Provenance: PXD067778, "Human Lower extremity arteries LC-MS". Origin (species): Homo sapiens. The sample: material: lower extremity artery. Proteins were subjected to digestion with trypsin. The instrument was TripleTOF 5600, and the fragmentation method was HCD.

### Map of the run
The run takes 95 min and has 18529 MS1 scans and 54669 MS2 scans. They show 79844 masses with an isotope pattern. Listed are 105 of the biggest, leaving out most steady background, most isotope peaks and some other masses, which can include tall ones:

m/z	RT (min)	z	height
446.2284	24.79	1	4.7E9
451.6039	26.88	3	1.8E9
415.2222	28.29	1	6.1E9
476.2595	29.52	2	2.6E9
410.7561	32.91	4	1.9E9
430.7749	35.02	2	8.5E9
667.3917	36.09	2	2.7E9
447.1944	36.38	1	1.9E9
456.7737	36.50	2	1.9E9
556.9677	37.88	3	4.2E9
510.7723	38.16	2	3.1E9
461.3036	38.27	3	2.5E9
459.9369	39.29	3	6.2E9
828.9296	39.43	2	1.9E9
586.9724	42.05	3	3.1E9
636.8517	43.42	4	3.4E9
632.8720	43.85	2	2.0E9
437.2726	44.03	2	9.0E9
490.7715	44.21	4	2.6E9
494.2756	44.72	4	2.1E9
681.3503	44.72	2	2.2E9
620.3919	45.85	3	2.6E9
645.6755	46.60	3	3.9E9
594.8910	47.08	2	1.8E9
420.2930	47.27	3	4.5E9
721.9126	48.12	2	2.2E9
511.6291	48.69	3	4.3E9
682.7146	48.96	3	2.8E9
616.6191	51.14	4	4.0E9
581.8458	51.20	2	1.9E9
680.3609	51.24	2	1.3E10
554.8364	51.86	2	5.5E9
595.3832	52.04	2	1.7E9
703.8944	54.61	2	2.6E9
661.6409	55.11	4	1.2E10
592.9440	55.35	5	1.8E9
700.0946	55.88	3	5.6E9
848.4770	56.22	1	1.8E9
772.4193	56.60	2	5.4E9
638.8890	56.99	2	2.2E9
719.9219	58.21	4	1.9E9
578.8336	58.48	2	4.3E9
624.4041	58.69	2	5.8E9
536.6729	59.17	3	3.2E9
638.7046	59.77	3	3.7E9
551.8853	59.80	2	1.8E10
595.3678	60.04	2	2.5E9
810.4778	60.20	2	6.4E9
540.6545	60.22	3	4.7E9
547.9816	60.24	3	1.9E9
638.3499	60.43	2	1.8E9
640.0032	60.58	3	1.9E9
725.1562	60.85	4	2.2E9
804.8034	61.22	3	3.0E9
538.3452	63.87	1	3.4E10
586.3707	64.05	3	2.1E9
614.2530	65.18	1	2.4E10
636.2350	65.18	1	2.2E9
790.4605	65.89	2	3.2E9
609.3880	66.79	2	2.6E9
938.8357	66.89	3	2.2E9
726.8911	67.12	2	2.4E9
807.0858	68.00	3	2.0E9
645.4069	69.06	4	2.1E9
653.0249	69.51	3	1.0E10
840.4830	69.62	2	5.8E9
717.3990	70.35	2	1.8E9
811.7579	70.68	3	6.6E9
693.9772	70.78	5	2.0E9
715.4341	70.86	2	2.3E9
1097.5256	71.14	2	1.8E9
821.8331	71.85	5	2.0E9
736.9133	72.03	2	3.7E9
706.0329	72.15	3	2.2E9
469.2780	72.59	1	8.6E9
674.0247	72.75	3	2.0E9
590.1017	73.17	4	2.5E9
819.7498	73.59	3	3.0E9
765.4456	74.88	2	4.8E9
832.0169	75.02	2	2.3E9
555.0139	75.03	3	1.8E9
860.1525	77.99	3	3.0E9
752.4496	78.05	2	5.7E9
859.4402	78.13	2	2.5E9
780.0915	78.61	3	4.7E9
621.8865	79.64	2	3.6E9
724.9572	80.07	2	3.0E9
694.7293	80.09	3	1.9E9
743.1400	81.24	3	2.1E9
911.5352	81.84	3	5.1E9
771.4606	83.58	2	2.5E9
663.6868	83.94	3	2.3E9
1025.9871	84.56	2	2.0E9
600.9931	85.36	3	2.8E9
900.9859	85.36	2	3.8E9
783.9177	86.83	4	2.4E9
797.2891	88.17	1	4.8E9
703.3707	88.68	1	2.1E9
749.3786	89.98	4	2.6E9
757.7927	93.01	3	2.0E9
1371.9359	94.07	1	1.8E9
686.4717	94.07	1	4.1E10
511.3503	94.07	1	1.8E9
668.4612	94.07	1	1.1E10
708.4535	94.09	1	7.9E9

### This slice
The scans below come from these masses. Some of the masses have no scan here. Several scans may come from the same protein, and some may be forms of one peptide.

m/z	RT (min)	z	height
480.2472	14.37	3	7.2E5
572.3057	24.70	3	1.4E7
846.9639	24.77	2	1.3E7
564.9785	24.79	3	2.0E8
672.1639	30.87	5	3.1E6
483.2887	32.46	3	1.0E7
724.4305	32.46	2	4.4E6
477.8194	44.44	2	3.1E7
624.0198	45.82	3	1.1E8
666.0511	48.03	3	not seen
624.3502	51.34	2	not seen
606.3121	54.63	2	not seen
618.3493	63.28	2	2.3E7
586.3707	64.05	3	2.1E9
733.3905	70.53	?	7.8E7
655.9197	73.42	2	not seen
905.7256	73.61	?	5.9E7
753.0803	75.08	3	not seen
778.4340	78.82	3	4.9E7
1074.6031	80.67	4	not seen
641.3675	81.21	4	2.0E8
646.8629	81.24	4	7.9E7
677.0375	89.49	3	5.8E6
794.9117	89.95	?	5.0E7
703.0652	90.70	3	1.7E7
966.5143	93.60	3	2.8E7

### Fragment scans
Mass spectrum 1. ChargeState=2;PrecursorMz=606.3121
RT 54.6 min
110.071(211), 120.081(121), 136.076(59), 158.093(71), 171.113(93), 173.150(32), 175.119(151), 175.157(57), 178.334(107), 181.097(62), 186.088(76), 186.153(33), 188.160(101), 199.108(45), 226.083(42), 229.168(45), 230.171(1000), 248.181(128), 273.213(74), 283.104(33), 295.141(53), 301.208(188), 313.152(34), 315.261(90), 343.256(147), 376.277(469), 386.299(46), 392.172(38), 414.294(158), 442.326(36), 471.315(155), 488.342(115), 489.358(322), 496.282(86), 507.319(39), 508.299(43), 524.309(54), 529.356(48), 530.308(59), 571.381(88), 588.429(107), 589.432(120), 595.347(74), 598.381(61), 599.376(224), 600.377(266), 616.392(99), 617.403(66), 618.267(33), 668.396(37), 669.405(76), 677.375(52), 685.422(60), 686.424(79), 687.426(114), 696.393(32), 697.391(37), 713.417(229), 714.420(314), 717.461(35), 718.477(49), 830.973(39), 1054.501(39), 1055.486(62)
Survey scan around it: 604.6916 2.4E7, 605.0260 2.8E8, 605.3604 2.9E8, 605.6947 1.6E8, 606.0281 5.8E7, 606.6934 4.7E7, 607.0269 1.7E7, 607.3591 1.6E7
Fragment ions: none made
Hits: unidentified

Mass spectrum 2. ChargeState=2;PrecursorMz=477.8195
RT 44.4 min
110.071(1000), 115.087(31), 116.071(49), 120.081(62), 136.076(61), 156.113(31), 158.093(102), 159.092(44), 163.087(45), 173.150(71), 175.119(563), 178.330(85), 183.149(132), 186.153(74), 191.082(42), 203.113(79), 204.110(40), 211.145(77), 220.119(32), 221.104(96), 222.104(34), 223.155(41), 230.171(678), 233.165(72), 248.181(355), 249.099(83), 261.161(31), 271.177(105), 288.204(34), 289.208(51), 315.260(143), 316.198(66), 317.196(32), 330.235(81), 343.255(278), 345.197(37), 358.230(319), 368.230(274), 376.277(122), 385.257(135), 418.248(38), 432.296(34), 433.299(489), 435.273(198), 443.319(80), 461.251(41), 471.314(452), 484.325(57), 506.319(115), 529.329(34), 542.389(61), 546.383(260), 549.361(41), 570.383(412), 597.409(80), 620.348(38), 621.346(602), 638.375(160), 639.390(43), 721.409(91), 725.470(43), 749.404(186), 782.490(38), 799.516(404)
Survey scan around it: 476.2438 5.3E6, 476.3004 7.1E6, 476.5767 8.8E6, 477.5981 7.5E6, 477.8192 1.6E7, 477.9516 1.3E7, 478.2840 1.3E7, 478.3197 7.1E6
Fragment ions: 230.171 -> cleaved tag; 175.119 -> y1; 471.314 -> b3; 570.383 -> b4; 358.230 -> b2; 368.230 -> y3-17; 385.257 -> y3; 271.177 -> y2-17; 158.093 -> y1-17; 330.235 -> a2; 597.409 -> y5; 443.319 -> a3; 542.389 -> a4; 484.325 -> y4; 288.204 -> y2
Hits:
1) [TMT6plex]-GALVPIR | unlikely
2) [TMT6plex]-GAVLPIR | unlikely
These differ by one swap of neighbours.

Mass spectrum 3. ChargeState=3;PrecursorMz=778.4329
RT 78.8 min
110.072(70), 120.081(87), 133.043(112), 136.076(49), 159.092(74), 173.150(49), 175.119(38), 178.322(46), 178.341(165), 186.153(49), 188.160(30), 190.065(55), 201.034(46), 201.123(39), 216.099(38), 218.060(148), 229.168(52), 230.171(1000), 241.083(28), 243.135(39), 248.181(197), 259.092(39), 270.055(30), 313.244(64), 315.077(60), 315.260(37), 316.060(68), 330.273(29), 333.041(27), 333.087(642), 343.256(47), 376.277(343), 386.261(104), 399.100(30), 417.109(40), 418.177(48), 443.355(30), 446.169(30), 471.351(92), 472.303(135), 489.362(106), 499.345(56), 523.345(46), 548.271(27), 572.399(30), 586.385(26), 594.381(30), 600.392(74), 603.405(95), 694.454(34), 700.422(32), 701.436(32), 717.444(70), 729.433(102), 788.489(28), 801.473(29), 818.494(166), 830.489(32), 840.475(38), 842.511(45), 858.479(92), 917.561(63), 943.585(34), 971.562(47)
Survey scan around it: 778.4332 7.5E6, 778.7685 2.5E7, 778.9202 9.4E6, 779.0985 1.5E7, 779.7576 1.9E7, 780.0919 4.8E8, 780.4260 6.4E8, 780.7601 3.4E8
Fragment ions: 230.171 -> cleaved tag; 333.087 -> b3; 376.277 -> y1; 818.494 -> y5; 218.060 -> b2; 133.043 -> a1; 489.362 -> y2; 729.433 -> int. EELK[TMT6plex]; 603.405 -> y3; 471.351 -> y2-18; 600.392 -> int. ELK[TMT6plex]; 717.444 -> y4; 917.561 -> y6; 315.077 -> b3-18; 190.065 -> a2; 418.177 -> a4; 694.454 -> y8(2+); 700.422 -> y4-17; 446.169 -> b4; 801.473 -> y5-17; 586.385 -> y3-17
Hits:
1) C[Carbamidomethyl]GDLEEELK[TMT6plex]IVTNNLK[TMT6plex] | confident
From: Tropomyosin beta chain (TPM2, P07951)

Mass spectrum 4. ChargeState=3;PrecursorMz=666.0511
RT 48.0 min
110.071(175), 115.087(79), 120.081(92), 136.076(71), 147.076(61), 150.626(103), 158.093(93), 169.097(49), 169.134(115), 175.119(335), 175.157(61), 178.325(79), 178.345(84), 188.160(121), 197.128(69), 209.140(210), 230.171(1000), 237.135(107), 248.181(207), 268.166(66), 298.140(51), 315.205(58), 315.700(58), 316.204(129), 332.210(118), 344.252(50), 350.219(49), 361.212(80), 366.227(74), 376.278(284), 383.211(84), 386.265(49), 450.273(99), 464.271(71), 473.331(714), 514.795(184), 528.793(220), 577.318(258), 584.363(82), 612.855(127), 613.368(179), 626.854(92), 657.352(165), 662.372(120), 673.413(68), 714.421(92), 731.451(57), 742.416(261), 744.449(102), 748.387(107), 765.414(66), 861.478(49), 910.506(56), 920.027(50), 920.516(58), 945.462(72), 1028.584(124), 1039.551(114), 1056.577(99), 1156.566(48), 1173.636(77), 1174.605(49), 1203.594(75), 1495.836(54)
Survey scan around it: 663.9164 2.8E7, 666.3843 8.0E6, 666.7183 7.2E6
Fragment ions: 230.171 -> cleaved tag; 473.331 -> y2; 376.278 -> y1; 742.416 -> b4-17; 577.318 -> b8(2+); 528.793 -> b7(2+); 613.368 -> b3-17; 1028.584 -> a7; 662.372 -> b10(2+); 1039.551 -> b7-17; 744.449 -> y5; 1056.577 -> b7; 626.854 -> b9(2+); 584.363 -> y3-18; 361.212 -> b1; 464.271 -> b6(2+); 673.413 -> y4; 268.166 -> int. PVA; 315.700 -> b3(2+); 910.506 -> b6-17; 298.140 -> int. EPA
Hits:
1) [TMT6plex]-MLREPAEPVAAEPK[TMT6plex] | confident
From: PDZ and LIM domain protein 4 (PDLIM4, P50479)

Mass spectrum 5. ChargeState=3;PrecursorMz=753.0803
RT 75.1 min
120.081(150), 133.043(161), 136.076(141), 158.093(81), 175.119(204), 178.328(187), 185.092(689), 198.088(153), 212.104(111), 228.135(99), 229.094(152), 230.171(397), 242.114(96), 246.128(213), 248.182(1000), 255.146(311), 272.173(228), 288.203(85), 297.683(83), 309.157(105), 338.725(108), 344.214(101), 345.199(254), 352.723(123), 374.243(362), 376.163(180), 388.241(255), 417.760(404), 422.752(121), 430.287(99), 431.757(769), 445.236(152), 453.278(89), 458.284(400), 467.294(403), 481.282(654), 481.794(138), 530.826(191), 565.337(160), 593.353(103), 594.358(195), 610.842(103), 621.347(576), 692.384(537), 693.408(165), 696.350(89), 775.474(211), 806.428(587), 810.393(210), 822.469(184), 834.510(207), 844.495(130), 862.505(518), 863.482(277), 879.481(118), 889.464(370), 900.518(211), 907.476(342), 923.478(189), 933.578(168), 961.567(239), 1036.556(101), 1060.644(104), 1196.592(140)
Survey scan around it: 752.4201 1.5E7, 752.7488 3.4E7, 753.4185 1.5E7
Fragment ions: none made
Hits: unknown

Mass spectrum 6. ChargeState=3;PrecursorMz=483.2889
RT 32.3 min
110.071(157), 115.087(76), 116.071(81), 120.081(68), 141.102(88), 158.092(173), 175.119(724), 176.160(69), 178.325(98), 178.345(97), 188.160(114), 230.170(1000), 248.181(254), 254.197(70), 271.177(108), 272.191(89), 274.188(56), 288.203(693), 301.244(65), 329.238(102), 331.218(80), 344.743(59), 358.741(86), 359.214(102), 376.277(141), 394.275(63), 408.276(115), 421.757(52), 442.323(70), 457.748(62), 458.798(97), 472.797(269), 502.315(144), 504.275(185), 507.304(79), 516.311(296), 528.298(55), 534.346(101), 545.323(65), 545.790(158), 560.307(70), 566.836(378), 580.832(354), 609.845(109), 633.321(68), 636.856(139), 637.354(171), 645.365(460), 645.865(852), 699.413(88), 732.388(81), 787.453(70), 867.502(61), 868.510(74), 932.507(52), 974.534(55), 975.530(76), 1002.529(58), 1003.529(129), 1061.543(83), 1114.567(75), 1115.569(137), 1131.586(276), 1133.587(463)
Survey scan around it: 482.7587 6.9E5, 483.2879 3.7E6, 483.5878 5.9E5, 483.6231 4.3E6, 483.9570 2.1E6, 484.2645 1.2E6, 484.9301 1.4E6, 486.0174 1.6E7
Fragment ions: 230.170 -> cleaved tag; 175.119 -> y1; 288.203 -> y2; 580.832 -> b6(2+); 516.311 -> b5(2+); 472.797 -> b4(2+); 504.275 -> y4; 158.092 -> y1-17; 408.276 -> b3(2+); 271.177 -> y2-17; 359.214 -> b1; 358.741 -> b2(2+); 732.388 -> y6; 331.218 -> a1; 507.304 -> b5-18(2+); 633.321 -> y5; 545.323 -> y7(2+)
Hits:
1) [TMT6plex]-EK[TMT6plex]VESELR | confident
From: 14-3-3 protein theta (YWHAQ, P27348)

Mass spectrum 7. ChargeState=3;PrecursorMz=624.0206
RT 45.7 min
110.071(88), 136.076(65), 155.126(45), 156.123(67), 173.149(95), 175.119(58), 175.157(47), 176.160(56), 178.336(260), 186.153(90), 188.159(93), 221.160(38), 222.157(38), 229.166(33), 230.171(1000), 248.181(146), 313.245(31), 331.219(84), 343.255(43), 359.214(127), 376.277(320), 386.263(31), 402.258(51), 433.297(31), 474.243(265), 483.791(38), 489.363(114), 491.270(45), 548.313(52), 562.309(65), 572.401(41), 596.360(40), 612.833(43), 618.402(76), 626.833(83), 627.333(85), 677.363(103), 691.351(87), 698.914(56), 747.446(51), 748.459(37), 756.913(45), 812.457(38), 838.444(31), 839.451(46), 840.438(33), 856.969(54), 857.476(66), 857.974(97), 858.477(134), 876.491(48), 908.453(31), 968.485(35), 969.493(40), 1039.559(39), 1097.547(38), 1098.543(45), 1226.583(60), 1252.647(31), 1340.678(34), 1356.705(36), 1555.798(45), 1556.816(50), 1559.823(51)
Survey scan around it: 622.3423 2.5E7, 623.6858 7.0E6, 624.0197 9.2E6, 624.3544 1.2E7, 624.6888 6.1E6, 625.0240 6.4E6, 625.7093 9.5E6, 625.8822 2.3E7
Fragment ions: 230.171 -> cleaved tag; 376.277 -> y1; 474.243 -> b2; 858.477 -> y5-18; 359.214 -> b1; 489.363 -> y2; 691.351 -> b7(2+); 627.333 -> b6(2+) iso1; 331.219 -> a1; 626.833 -> b6(2+); 618.402 -> y3; 562.309 -> b5(2+); 136.076 -> immonium Y; 698.914 -> y7(2+); 747.446 -> y4; 876.491 -> y5; 1039.559 -> y6; 1252.647 -> b6
Hits:
1) [TMT6plex]-EDK[TMT6plex]YEEEIK[TMT6plex] | confident
From: Tropomyosin beta chain (TPM2, P07951) (or a close relative)

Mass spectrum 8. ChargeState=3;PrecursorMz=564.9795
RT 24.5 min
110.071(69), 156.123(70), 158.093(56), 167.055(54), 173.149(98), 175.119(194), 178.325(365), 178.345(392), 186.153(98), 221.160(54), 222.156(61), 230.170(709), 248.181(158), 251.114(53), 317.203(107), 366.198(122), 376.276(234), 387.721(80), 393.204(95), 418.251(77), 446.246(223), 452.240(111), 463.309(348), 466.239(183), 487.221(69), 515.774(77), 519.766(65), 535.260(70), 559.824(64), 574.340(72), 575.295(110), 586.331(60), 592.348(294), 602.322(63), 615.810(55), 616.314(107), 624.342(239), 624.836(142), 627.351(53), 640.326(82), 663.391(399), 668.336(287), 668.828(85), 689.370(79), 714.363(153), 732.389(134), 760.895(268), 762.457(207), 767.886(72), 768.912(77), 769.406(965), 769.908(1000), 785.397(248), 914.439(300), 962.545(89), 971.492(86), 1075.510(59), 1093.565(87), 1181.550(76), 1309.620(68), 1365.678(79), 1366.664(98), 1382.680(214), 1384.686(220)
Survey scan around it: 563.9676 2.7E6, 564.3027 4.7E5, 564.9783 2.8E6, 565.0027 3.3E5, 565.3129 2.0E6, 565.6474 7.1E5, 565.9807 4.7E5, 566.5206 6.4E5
Fragment ions: 230.170 -> cleaved tag; 663.391 -> y4; 463.309 -> y2; 914.439 -> b6-17; 592.348 -> y3; 785.397 -> b5-17; 624.342 -> y9(2+); 376.276 -> y1; 446.246 -> b2; 762.457 -> y5; 466.239 -> b6(2+); 714.363 -> b4-17; 366.198 -> b4(2+); 575.295 -> b3; 317.203 -> b1; 393.204 -> b5-17(2+); 962.545 -> y7; 418.251 -> a2; 515.774 -> b7(2+); 574.340 -> y3-18; 559.824 -> y8(2+); 615.810 -> b9(2+)
Hits:
1) [TMT6plex]-SEERAEVAESK[TMT6plex] | confident
From: Tropomyosin beta chain (TPM2, P07951)

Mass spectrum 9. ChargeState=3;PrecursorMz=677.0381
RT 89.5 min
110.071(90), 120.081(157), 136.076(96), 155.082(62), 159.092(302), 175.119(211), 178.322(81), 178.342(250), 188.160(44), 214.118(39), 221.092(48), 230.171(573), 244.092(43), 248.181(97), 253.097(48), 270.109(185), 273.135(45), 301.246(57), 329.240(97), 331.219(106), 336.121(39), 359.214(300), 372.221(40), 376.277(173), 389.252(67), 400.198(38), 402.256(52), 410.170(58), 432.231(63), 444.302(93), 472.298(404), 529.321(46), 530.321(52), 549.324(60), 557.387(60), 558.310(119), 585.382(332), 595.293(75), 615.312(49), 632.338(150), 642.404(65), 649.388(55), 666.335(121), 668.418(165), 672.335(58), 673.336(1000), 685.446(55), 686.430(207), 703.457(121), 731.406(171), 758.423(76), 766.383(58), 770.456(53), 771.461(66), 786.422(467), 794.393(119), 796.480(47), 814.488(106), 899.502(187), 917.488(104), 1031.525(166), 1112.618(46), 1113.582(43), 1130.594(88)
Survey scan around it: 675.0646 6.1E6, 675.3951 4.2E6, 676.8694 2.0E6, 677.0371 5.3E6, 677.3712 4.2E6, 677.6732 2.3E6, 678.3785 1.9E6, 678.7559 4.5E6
Fragment ions: 673.336 -> b4; 230.171 -> cleaved tag; 786.422 -> b5; 159.092 -> immonium W; 175.119 -> y1; 899.502 -> b6; 731.406 -> y6; 1031.525 -> y8; 632.338 -> y5; 558.310 -> b3; 917.488 -> y7; 329.240 -> b1; 1130.594 -> y9; 758.423 -> a5; 389.252 -> y3; 301.246 -> a1; 615.312 -> y5-17; 1112.618 -> b8; 400.198 -> int. VNW
Hits:
1) [TMT6plex]-VNDDIIVNWVNETLR | confident
From: Plastin-2 (LCP1, P13796)

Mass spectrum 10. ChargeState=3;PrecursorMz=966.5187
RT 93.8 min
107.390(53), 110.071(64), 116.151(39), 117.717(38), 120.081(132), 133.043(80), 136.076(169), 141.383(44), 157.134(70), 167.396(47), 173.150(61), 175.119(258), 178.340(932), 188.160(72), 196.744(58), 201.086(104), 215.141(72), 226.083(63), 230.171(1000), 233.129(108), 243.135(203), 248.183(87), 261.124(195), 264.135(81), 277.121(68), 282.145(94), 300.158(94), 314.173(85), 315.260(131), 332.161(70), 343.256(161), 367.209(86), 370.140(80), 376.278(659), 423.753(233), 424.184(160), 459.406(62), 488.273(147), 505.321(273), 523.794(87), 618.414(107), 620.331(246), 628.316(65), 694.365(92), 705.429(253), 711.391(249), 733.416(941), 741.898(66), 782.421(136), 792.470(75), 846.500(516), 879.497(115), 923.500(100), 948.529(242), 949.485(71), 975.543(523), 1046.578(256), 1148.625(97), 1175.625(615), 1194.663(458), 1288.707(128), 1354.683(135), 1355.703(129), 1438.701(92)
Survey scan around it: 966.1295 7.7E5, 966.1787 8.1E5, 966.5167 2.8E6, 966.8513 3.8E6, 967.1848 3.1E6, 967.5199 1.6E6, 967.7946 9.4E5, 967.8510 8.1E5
Fragment ions: 230.171 -> cleaved tag; 733.416 -> b5; 1175.625 -> b9; 975.543 -> b7; 846.500 -> b6; 1194.663 -> y10; 175.119 -> y1; 1046.578 -> b8; 711.391 -> y5; 620.331 -> b4; 136.076 -> immonium Y; 782.421 -> y6; 1354.683 -> y11; 120.081 -> immonium F; 1288.707 -> b10; 282.145 -> int. EGL-18; 300.158 -> int. EGL; 694.365 -> y5-17; 314.173 -> int. LEA; 133.043 -> immonium C(cam); 332.161 -> int. APY
Hits:
1) [TMT6plex]-FGEGLLEAELAALC[Carbamidomethyl]PTTLAPYYLR | confident
From: Heat shock protein beta-6 (HSPB6, O14558)

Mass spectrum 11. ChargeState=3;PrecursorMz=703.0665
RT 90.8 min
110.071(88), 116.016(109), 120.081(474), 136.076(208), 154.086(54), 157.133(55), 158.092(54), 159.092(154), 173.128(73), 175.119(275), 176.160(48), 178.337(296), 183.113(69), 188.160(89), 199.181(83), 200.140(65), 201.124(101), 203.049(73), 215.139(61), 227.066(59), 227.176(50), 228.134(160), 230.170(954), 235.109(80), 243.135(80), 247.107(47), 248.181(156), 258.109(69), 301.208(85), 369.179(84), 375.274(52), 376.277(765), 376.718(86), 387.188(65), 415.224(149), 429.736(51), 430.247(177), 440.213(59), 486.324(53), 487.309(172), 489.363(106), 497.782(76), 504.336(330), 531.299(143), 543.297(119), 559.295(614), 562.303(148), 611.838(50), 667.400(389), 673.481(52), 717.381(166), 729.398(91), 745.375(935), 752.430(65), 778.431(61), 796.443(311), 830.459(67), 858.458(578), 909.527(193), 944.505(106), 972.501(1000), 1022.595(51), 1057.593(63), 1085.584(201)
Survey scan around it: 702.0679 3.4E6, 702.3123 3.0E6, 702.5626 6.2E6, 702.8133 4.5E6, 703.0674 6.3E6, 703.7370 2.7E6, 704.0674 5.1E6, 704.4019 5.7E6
Fragment ions: 972.501 -> b6; 230.170 -> cleaved tag; 745.375 -> b4; 376.277 -> y1; 559.295 -> b3; 858.458 -> b5; 667.400 -> y3; 504.336 -> y2; 796.443 -> y4; 136.076 -> immonium Y; 1085.584 -> b7; 909.527 -> y5; 430.247 -> b2; 487.309 -> y2-17; 717.381 -> a4; 228.134 -> int. LN; 159.092 -> immonium W; 531.299 -> a3; 944.505 -> a6; 301.208 -> b1; 199.181 -> int. LL-28; 243.135 -> int. LE; 830.459 -> a5; 200.140 -> int. LN-28; 1057.593 -> a7; 778.431 -> y4-18; 215.139 -> int. LE-28; 486.324 -> y2-18; 227.176 -> int. LL
Hits:
1) [TMT6plex]-AEEWLNLLLEYQK[TMT6plex] | confident
From: Dystrophin (DMD, P11532)

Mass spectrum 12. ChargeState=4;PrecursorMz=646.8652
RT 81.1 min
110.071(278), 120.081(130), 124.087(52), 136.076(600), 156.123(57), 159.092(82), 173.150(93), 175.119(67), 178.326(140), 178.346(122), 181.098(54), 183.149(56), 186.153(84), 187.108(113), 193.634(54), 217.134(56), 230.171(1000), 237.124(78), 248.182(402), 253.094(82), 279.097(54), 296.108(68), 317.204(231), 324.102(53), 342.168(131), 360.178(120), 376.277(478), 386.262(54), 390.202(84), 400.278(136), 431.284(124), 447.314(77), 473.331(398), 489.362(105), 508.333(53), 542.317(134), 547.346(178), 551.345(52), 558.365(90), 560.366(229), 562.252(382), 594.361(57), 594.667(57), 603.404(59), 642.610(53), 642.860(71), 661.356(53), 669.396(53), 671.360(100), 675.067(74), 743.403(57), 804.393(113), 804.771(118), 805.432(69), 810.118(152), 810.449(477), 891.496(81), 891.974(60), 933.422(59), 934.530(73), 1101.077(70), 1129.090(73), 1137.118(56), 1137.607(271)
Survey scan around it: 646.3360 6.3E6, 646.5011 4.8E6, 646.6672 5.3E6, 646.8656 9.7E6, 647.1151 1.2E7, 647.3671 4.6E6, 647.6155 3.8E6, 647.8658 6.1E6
Fragment ions: 230.171 -> cleaved tag; 376.277 -> y1; 562.252 -> b3; 489.362 -> y2; 390.202 -> b1; 675.067 -> y13(3+); 642.860 -> prec-17(4+) iso1; 933.422 -> b6; 603.404 -> y3; 594.361 -> y11(3+); 642.610 -> prec-17(4+); 551.345 -> y10(3+)
Hits:
1) [TMT6plex]-C[Carbamidomethyl]GDLEEELK[TMT6plex]IVTNNLK[TMT6plex] and a sodium ion in place of a proton (+21.982 Da), position not fixed by the fragments | possible
From: Tropomyosin beta chain (TPM2, P07951), if the peptide is right

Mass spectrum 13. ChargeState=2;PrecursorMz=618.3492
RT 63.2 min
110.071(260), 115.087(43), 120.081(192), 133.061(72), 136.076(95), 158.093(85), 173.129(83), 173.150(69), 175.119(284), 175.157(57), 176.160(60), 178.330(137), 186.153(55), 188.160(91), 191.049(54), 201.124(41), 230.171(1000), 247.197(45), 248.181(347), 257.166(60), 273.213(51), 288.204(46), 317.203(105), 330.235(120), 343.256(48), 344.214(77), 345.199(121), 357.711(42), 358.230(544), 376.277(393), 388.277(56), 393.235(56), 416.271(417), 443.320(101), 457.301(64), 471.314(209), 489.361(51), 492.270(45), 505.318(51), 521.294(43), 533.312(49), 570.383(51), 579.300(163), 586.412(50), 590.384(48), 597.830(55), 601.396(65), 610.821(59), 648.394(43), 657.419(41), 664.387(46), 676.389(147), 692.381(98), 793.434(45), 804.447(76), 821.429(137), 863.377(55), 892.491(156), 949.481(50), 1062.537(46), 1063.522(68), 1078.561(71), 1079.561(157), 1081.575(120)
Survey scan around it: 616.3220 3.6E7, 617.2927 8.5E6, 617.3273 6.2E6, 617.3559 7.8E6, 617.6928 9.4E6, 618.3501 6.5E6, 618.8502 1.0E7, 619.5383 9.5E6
Fragment ions: 230.171 -> cleaved tag; 175.119 -> y1; 120.081 -> immonium F; 892.491 -> y7; 158.093 -> y1-17; 344.214 -> b1; 457.301 -> b2; 570.383 -> b3; 657.419 -> b4
Hits:
1) [TMT6plex]-NILSEFQR | probable
From: Dystrophin (DMD, P11532)

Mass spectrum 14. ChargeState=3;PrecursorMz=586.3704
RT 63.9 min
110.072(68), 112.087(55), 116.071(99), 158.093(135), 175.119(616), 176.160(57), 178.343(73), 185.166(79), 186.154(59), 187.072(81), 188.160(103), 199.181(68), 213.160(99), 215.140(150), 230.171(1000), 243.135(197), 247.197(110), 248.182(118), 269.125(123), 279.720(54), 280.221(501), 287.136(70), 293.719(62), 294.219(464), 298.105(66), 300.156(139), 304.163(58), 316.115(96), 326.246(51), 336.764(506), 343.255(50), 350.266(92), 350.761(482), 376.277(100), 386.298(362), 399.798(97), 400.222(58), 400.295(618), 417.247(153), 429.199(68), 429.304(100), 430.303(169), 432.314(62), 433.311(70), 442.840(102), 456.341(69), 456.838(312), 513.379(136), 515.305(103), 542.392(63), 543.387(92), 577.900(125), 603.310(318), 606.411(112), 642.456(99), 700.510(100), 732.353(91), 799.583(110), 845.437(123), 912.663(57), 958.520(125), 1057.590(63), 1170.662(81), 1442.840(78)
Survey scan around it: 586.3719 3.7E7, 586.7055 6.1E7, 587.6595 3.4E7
Fragment ions: 230.171 -> cleaved tag; 400.295 -> b3(2+); 175.119 -> y1; 350.761 -> b2(2+); 294.219 -> b1(2+); 603.310 -> y5; 456.838 -> b4(2+); 243.135 -> int. LE; 417.247 -> y3; 215.140 -> int. LE-28; 300.156 -> int. LEG; 513.379 -> b5(2+); 158.093 -> y1-17; 577.900 -> b6(2+); 958.520 -> y8; 845.437 -> y7; 606.411 -> b7(2+); 799.583 -> b3; 700.510 -> b2; 213.160 -> int. LV; 316.115 -> int. EGE; 732.353 -> y6; 187.072 -> int. EG; 1170.662 -> y10; 185.166 -> int. LV-28; 287.136 -> y2-17; 429.199 -> int. LEGE; 298.105 -> int. EGE-18; 1057.590 -> y9; 304.163 -> y2; 400.222 -> y3-17; 912.663 -> b4; 112.087 -> immonium R-17; 326.246 -> int. LVI
Hits:
1) [TMT6plex]-K[TMT6plex]LVILEGELER | confident
From: Tropomyosin beta chain (TPM2, P07951) (or a close relative)

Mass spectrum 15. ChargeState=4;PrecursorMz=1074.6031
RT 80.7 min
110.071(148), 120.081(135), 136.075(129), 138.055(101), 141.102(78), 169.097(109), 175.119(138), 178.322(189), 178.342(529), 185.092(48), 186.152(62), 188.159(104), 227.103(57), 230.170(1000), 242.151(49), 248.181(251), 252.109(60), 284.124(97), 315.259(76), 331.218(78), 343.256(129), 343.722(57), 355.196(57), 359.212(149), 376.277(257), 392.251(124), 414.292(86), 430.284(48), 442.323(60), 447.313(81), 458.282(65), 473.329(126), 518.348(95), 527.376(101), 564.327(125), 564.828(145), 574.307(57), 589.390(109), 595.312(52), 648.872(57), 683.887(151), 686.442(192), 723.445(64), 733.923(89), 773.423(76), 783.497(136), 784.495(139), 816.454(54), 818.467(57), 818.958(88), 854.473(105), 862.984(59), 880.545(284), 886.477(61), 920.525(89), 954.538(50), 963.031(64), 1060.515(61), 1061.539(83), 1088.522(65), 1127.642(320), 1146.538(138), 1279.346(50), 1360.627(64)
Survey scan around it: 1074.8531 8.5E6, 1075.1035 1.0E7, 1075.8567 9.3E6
Fragment ions: 230.170 -> cleaved tag; 1127.642 -> b8; 880.545 -> y7; 376.277 -> y1; 686.442 -> y5; 683.887 -> b11(2+); 564.828 -> b8(2+) iso1; 783.497 -> y6; 136.075 -> immonium Y; 564.327 -> b8(2+); 392.251 -> y6(2+); 589.390 -> y4; 854.473 -> b15-17(2+); 284.124 -> int. DPA; 518.348 -> y3; 818.958 -> b14-17(2+); 447.313 -> y2; 963.031 -> b17(2+); 862.984 -> b15(2+); 818.467 -> b14-18(2+); 343.722 -> y5(2+); 954.538 -> b17-17(2+); 242.151 -> int. AAV; 430.284 -> y2-17
Hits:
1) [TMT6plex]-YRLPPGVDPAAVTSALSPEGVLSIQAAPASAQAPPPAAAK[TMT6plex] | probable
From: Heat shock protein beta-6 (HSPB6, O14558)

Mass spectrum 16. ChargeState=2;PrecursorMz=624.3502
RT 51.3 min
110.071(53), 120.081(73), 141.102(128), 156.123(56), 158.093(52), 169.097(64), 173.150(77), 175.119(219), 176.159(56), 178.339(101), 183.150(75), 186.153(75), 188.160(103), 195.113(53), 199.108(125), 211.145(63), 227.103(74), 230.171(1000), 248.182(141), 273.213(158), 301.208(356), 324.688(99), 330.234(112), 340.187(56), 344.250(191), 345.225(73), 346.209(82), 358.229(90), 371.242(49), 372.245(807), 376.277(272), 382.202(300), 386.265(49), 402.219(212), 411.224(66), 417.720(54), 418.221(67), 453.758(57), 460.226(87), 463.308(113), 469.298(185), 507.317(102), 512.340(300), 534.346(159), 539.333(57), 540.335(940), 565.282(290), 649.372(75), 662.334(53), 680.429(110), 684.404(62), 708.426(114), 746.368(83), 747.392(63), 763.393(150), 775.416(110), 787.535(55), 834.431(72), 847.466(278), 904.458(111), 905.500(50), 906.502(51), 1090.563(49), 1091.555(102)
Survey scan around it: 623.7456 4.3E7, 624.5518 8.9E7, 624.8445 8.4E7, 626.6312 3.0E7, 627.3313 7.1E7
Fragment ions: none made
Hits: unassigned

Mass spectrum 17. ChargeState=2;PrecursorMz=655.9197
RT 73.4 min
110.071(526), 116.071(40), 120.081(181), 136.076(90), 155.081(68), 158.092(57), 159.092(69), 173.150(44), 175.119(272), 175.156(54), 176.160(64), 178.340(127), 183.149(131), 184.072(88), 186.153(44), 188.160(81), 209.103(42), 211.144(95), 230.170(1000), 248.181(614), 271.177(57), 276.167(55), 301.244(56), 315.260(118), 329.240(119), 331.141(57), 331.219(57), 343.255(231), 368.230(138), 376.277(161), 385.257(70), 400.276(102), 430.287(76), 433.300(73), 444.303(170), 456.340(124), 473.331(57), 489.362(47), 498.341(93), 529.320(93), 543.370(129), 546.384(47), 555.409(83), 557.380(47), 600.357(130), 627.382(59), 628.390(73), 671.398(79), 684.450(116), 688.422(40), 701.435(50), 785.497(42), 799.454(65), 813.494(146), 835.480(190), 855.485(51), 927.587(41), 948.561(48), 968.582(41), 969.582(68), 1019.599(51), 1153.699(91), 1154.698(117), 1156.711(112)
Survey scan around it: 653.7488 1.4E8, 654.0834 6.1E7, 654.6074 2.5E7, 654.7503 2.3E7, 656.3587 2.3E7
Fragment ions: 230.170 -> cleaved tag; 175.119 -> y1; 343.255 -> b1; 813.494 -> b5; 368.230 -> y3-17; 456.340 -> b2; 315.260 -> a1; 684.450 -> b4; 498.341 -> y4; 555.409 -> b3; 385.257 -> y3; 627.382 -> y5; 158.092 -> y1-17; 271.177 -> y2-17; 855.485 -> y7; 785.497 -> a5; 968.582 -> y8
Hits:
1) [TMT6plex]-LLVEELPLR | confident
From: Dystrophin (DMD, P11532)

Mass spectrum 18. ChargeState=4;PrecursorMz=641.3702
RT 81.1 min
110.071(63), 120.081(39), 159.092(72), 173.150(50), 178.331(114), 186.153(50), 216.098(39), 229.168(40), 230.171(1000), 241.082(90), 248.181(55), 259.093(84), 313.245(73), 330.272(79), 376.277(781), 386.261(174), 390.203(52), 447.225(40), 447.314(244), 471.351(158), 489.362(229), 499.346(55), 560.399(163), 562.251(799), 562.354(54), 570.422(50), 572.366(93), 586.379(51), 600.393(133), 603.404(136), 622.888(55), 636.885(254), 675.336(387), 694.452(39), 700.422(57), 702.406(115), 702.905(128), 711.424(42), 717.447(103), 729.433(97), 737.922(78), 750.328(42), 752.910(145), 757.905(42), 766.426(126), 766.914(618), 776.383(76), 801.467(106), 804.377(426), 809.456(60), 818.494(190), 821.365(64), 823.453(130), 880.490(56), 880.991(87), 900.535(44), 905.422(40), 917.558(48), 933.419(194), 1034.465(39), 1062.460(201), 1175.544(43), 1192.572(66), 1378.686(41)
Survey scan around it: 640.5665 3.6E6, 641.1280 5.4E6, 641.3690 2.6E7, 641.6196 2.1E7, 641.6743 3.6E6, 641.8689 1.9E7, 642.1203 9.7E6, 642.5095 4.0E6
Relative to scan 3, the neutral mass is about 229.17 Da heavier. The peaks in common include that scan's y1, y2, y3, y4, y5, y6 and y8(2+). Moved by the same mass: scan 3's b2 to 447.225, b3 to 562.251, b4 to 675.336.
Fragment ions: 230.171 -> cleaved tag; 562.251 -> b3; 376.277 -> y1; 766.914 -> b9(2+); 804.377 -> b5; 675.336 -> b4; 489.362 -> y2; 1062.460 -> b7; 933.419 -> b6; 818.494 -> y5; 471.351 -> y2-18; 603.404 -> y3; 600.393 -> int. ELK[TMT6plex]; 823.453 -> b10(2+); 801.467 -> y5-17; 717.447 -> y4; 729.433 -> int. EELK[TMT6plex]; 241.082 -> int. EE-18; 259.093 -> int. EE; 776.383 -> a5; 700.422 -> y4-17; 390.203 -> b1; 586.379 -> y3-17; 570.422 -> int. K[TMT6plex]IV; 917.558 -> y6; 900.535 -> y6-17; 1175.544 -> b8; 757.905 -> b9-18(2+); 447.225 -> b2; 905.422 -> a6; 1034.465 -> a7; 216.098 -> int. TN; 694.452 -> y8(2+)
Hits:
1) [TMT6plex]-C[Carbamidomethyl]GDLEEELK[TMT6plex]IVTNNLK[TMT6plex] | confident
From: Tropomyosin beta chain (TPM2, P07951)

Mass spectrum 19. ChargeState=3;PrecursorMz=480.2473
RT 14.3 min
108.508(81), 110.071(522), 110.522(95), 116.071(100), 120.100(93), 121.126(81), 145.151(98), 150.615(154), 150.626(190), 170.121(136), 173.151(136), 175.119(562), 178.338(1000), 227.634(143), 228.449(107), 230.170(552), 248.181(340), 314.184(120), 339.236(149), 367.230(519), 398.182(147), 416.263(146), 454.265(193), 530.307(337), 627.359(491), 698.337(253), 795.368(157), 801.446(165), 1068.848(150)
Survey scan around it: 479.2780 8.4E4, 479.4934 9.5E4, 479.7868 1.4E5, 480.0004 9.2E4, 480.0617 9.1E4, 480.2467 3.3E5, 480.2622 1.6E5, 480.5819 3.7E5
Fragment ions: 175.119 -> y1; 230.170 -> cleaved tag; 110.071 -> immonium H; 367.230 -> b1; 627.359 -> y5; 530.307 -> y4; 698.337 -> b4; 454.265 -> b2; 339.236 -> a1; 398.182 -> b5-17(2+); 416.263 -> y3; 227.634 -> b2(2+); 314.184 -> y5(2+)
Hits:
1) [TMT6plex]-HSEDNPNQIR | confident
From: Dystrophin (DMD, P11532)

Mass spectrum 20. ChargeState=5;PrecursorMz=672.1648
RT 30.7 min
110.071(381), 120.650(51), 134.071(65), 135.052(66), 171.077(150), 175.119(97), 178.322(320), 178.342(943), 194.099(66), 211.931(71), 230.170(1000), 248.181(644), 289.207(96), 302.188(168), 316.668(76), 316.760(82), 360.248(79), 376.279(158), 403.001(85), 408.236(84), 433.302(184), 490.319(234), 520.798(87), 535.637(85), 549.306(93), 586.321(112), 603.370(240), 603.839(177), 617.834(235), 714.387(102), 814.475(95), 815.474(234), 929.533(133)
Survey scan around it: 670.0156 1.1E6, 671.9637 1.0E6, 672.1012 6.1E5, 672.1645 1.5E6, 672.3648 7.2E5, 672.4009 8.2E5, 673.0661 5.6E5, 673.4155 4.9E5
Fragment ions: none made
Hits: unassigned

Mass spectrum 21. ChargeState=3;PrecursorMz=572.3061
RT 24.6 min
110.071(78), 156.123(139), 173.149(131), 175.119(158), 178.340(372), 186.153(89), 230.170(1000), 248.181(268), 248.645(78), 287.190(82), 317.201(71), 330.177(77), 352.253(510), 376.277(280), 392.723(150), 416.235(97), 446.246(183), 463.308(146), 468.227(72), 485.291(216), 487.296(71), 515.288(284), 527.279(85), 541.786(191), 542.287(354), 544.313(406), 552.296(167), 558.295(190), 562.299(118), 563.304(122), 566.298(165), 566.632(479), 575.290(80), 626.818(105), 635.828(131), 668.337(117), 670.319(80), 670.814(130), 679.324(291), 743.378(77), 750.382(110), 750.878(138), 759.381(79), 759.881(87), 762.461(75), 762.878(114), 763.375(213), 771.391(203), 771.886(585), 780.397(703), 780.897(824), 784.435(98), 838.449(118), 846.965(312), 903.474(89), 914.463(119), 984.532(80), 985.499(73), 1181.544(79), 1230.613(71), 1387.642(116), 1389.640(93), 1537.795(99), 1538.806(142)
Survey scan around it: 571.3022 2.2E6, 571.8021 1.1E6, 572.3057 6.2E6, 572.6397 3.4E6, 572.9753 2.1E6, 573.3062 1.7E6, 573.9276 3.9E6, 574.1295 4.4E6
Relative to scan 8, this peptide measures about 21.98 Da heavier. Shared peaks include that scan's b1, b2, b3, y1 and y2. Moved by the same mass: scan 8's y5 to 784.435, y7 to 984.532.
Fragment ions: 230.170 -> cleaved tag; 566.632 -> prec-17(3+); 542.287 -> b8-18(2+); 376.277 -> y1; 446.246 -> b2; 566.298 -> prec-18(3+); 392.723 -> y5(2+); 463.308 -> y2; 562.299 -> y8-17(2+); 668.337 -> y4-17; 626.818 -> y9-17(2+); 784.435 -> y5; 670.319 -> b10(2+); 575.290 -> b3; 984.532 -> y7; 317.201 -> b1
Hits:
1) [TMT6plex]-SEERAEVAESK[TMT6plex] and a sodium ion in place of a proton (+21.982 Da), position not fixed by the fragments | probable
From: Tropomyosin beta chain (TPM2, P07951)

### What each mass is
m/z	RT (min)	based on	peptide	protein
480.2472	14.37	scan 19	[TMT6plex]-HSEDNPNQIR	DMD
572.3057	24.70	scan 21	[TMT6plex]-SEERAEVAESK[TMT6plex] plus a sodium ion in place of a proton (+21.982 Da), site not determined	TPM2
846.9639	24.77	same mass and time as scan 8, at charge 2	[TMT6plex]-SEERAEVAESK[TMT6plex]	TPM2
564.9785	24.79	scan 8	[TMT6plex]-SEERAEVAESK[TMT6plex]	TPM2
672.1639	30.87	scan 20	not assigned	-
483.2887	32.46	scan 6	[TMT6plex]-EK[TMT6plex]VESELR	YWHAQ
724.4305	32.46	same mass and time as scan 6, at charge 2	[TMT6plex]-EK[TMT6plex]VESELR	YWHAQ
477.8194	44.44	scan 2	[TMT6plex]-GALVPIR (only a guess)	-
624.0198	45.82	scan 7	[TMT6plex]-EDK[TMT6plex]YEEEIK[TMT6plex]	TPM2 (or a close relative)
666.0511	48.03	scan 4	[TMT6plex]-MLREPAEPVAAEPK[TMT6plex]	PDLIM4
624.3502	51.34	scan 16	not assigned	-
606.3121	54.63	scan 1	not assigned	-
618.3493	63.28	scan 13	[TMT6plex]-NILSEFQR	DMD
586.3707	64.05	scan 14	[TMT6plex]-K[TMT6plex]LVILEGELER	TPM2 (or a close relative)
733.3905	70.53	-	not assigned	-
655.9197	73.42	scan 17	[TMT6plex]-LLVEELPLR	DMD
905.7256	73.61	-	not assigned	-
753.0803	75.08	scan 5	not assigned	-
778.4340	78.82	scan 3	C[Carbamidomethyl]GDLEEELK[TMT6plex]IVTNNLK[TMT6plex]	TPM2
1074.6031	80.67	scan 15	[TMT6plex]-YRLPPGVDPAAVTSALSPEGVLSIQAAPASAQAPPPAAAK[TMT6plex]	HSPB6
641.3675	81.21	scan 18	[TMT6plex]-C[Carbamidomethyl]GDLEEELK[TMT6plex]IVTNNLK[TMT6plex]	TPM2
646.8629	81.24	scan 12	[TMT6plex]-C[Carbamidomethyl]GDLEEELK[TMT6plex]IVTNNLK[TMT6plex] and a sodium ion in place of a proton (+21.982 Da), position not fixed by the fragments (only a guess)	TPM2, if the peptide is right
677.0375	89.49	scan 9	[TMT6plex]-VNDDIIVNWVNETLR	LCP1
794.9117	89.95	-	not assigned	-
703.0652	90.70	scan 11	[TMT6plex]-AEEWLNLLLEYQK[TMT6plex]	DMD
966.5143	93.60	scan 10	[TMT6plex]-FGEGLLEAELAALC[Carbamidomethyl]PTTLAPYYLR	HSPB6

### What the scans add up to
- Scans 3, 7, 8, 14, 18 and 21: 4 peptides of Tropomyosin beta chain (TPM2, P07951). These scans cover residues 168-205 and 218-226 of its 284 residues. 2 of the peptides could also come from a close relative. Scan 12 may belong here too.
- Scans 10 and 15: 2 peptides of Heat shock protein beta-6 (HSPB6, O14558). These scans cover residues 33-56 and 121-160 of its 160 residues.
- Scans 11, 13, 17 and 19: 4 peptides of Dystrophin (DMD, P11532). These scans cover residues 1315-1324, 1667-1679, 2211-2218 and 2255-2263 of its 3685 residues.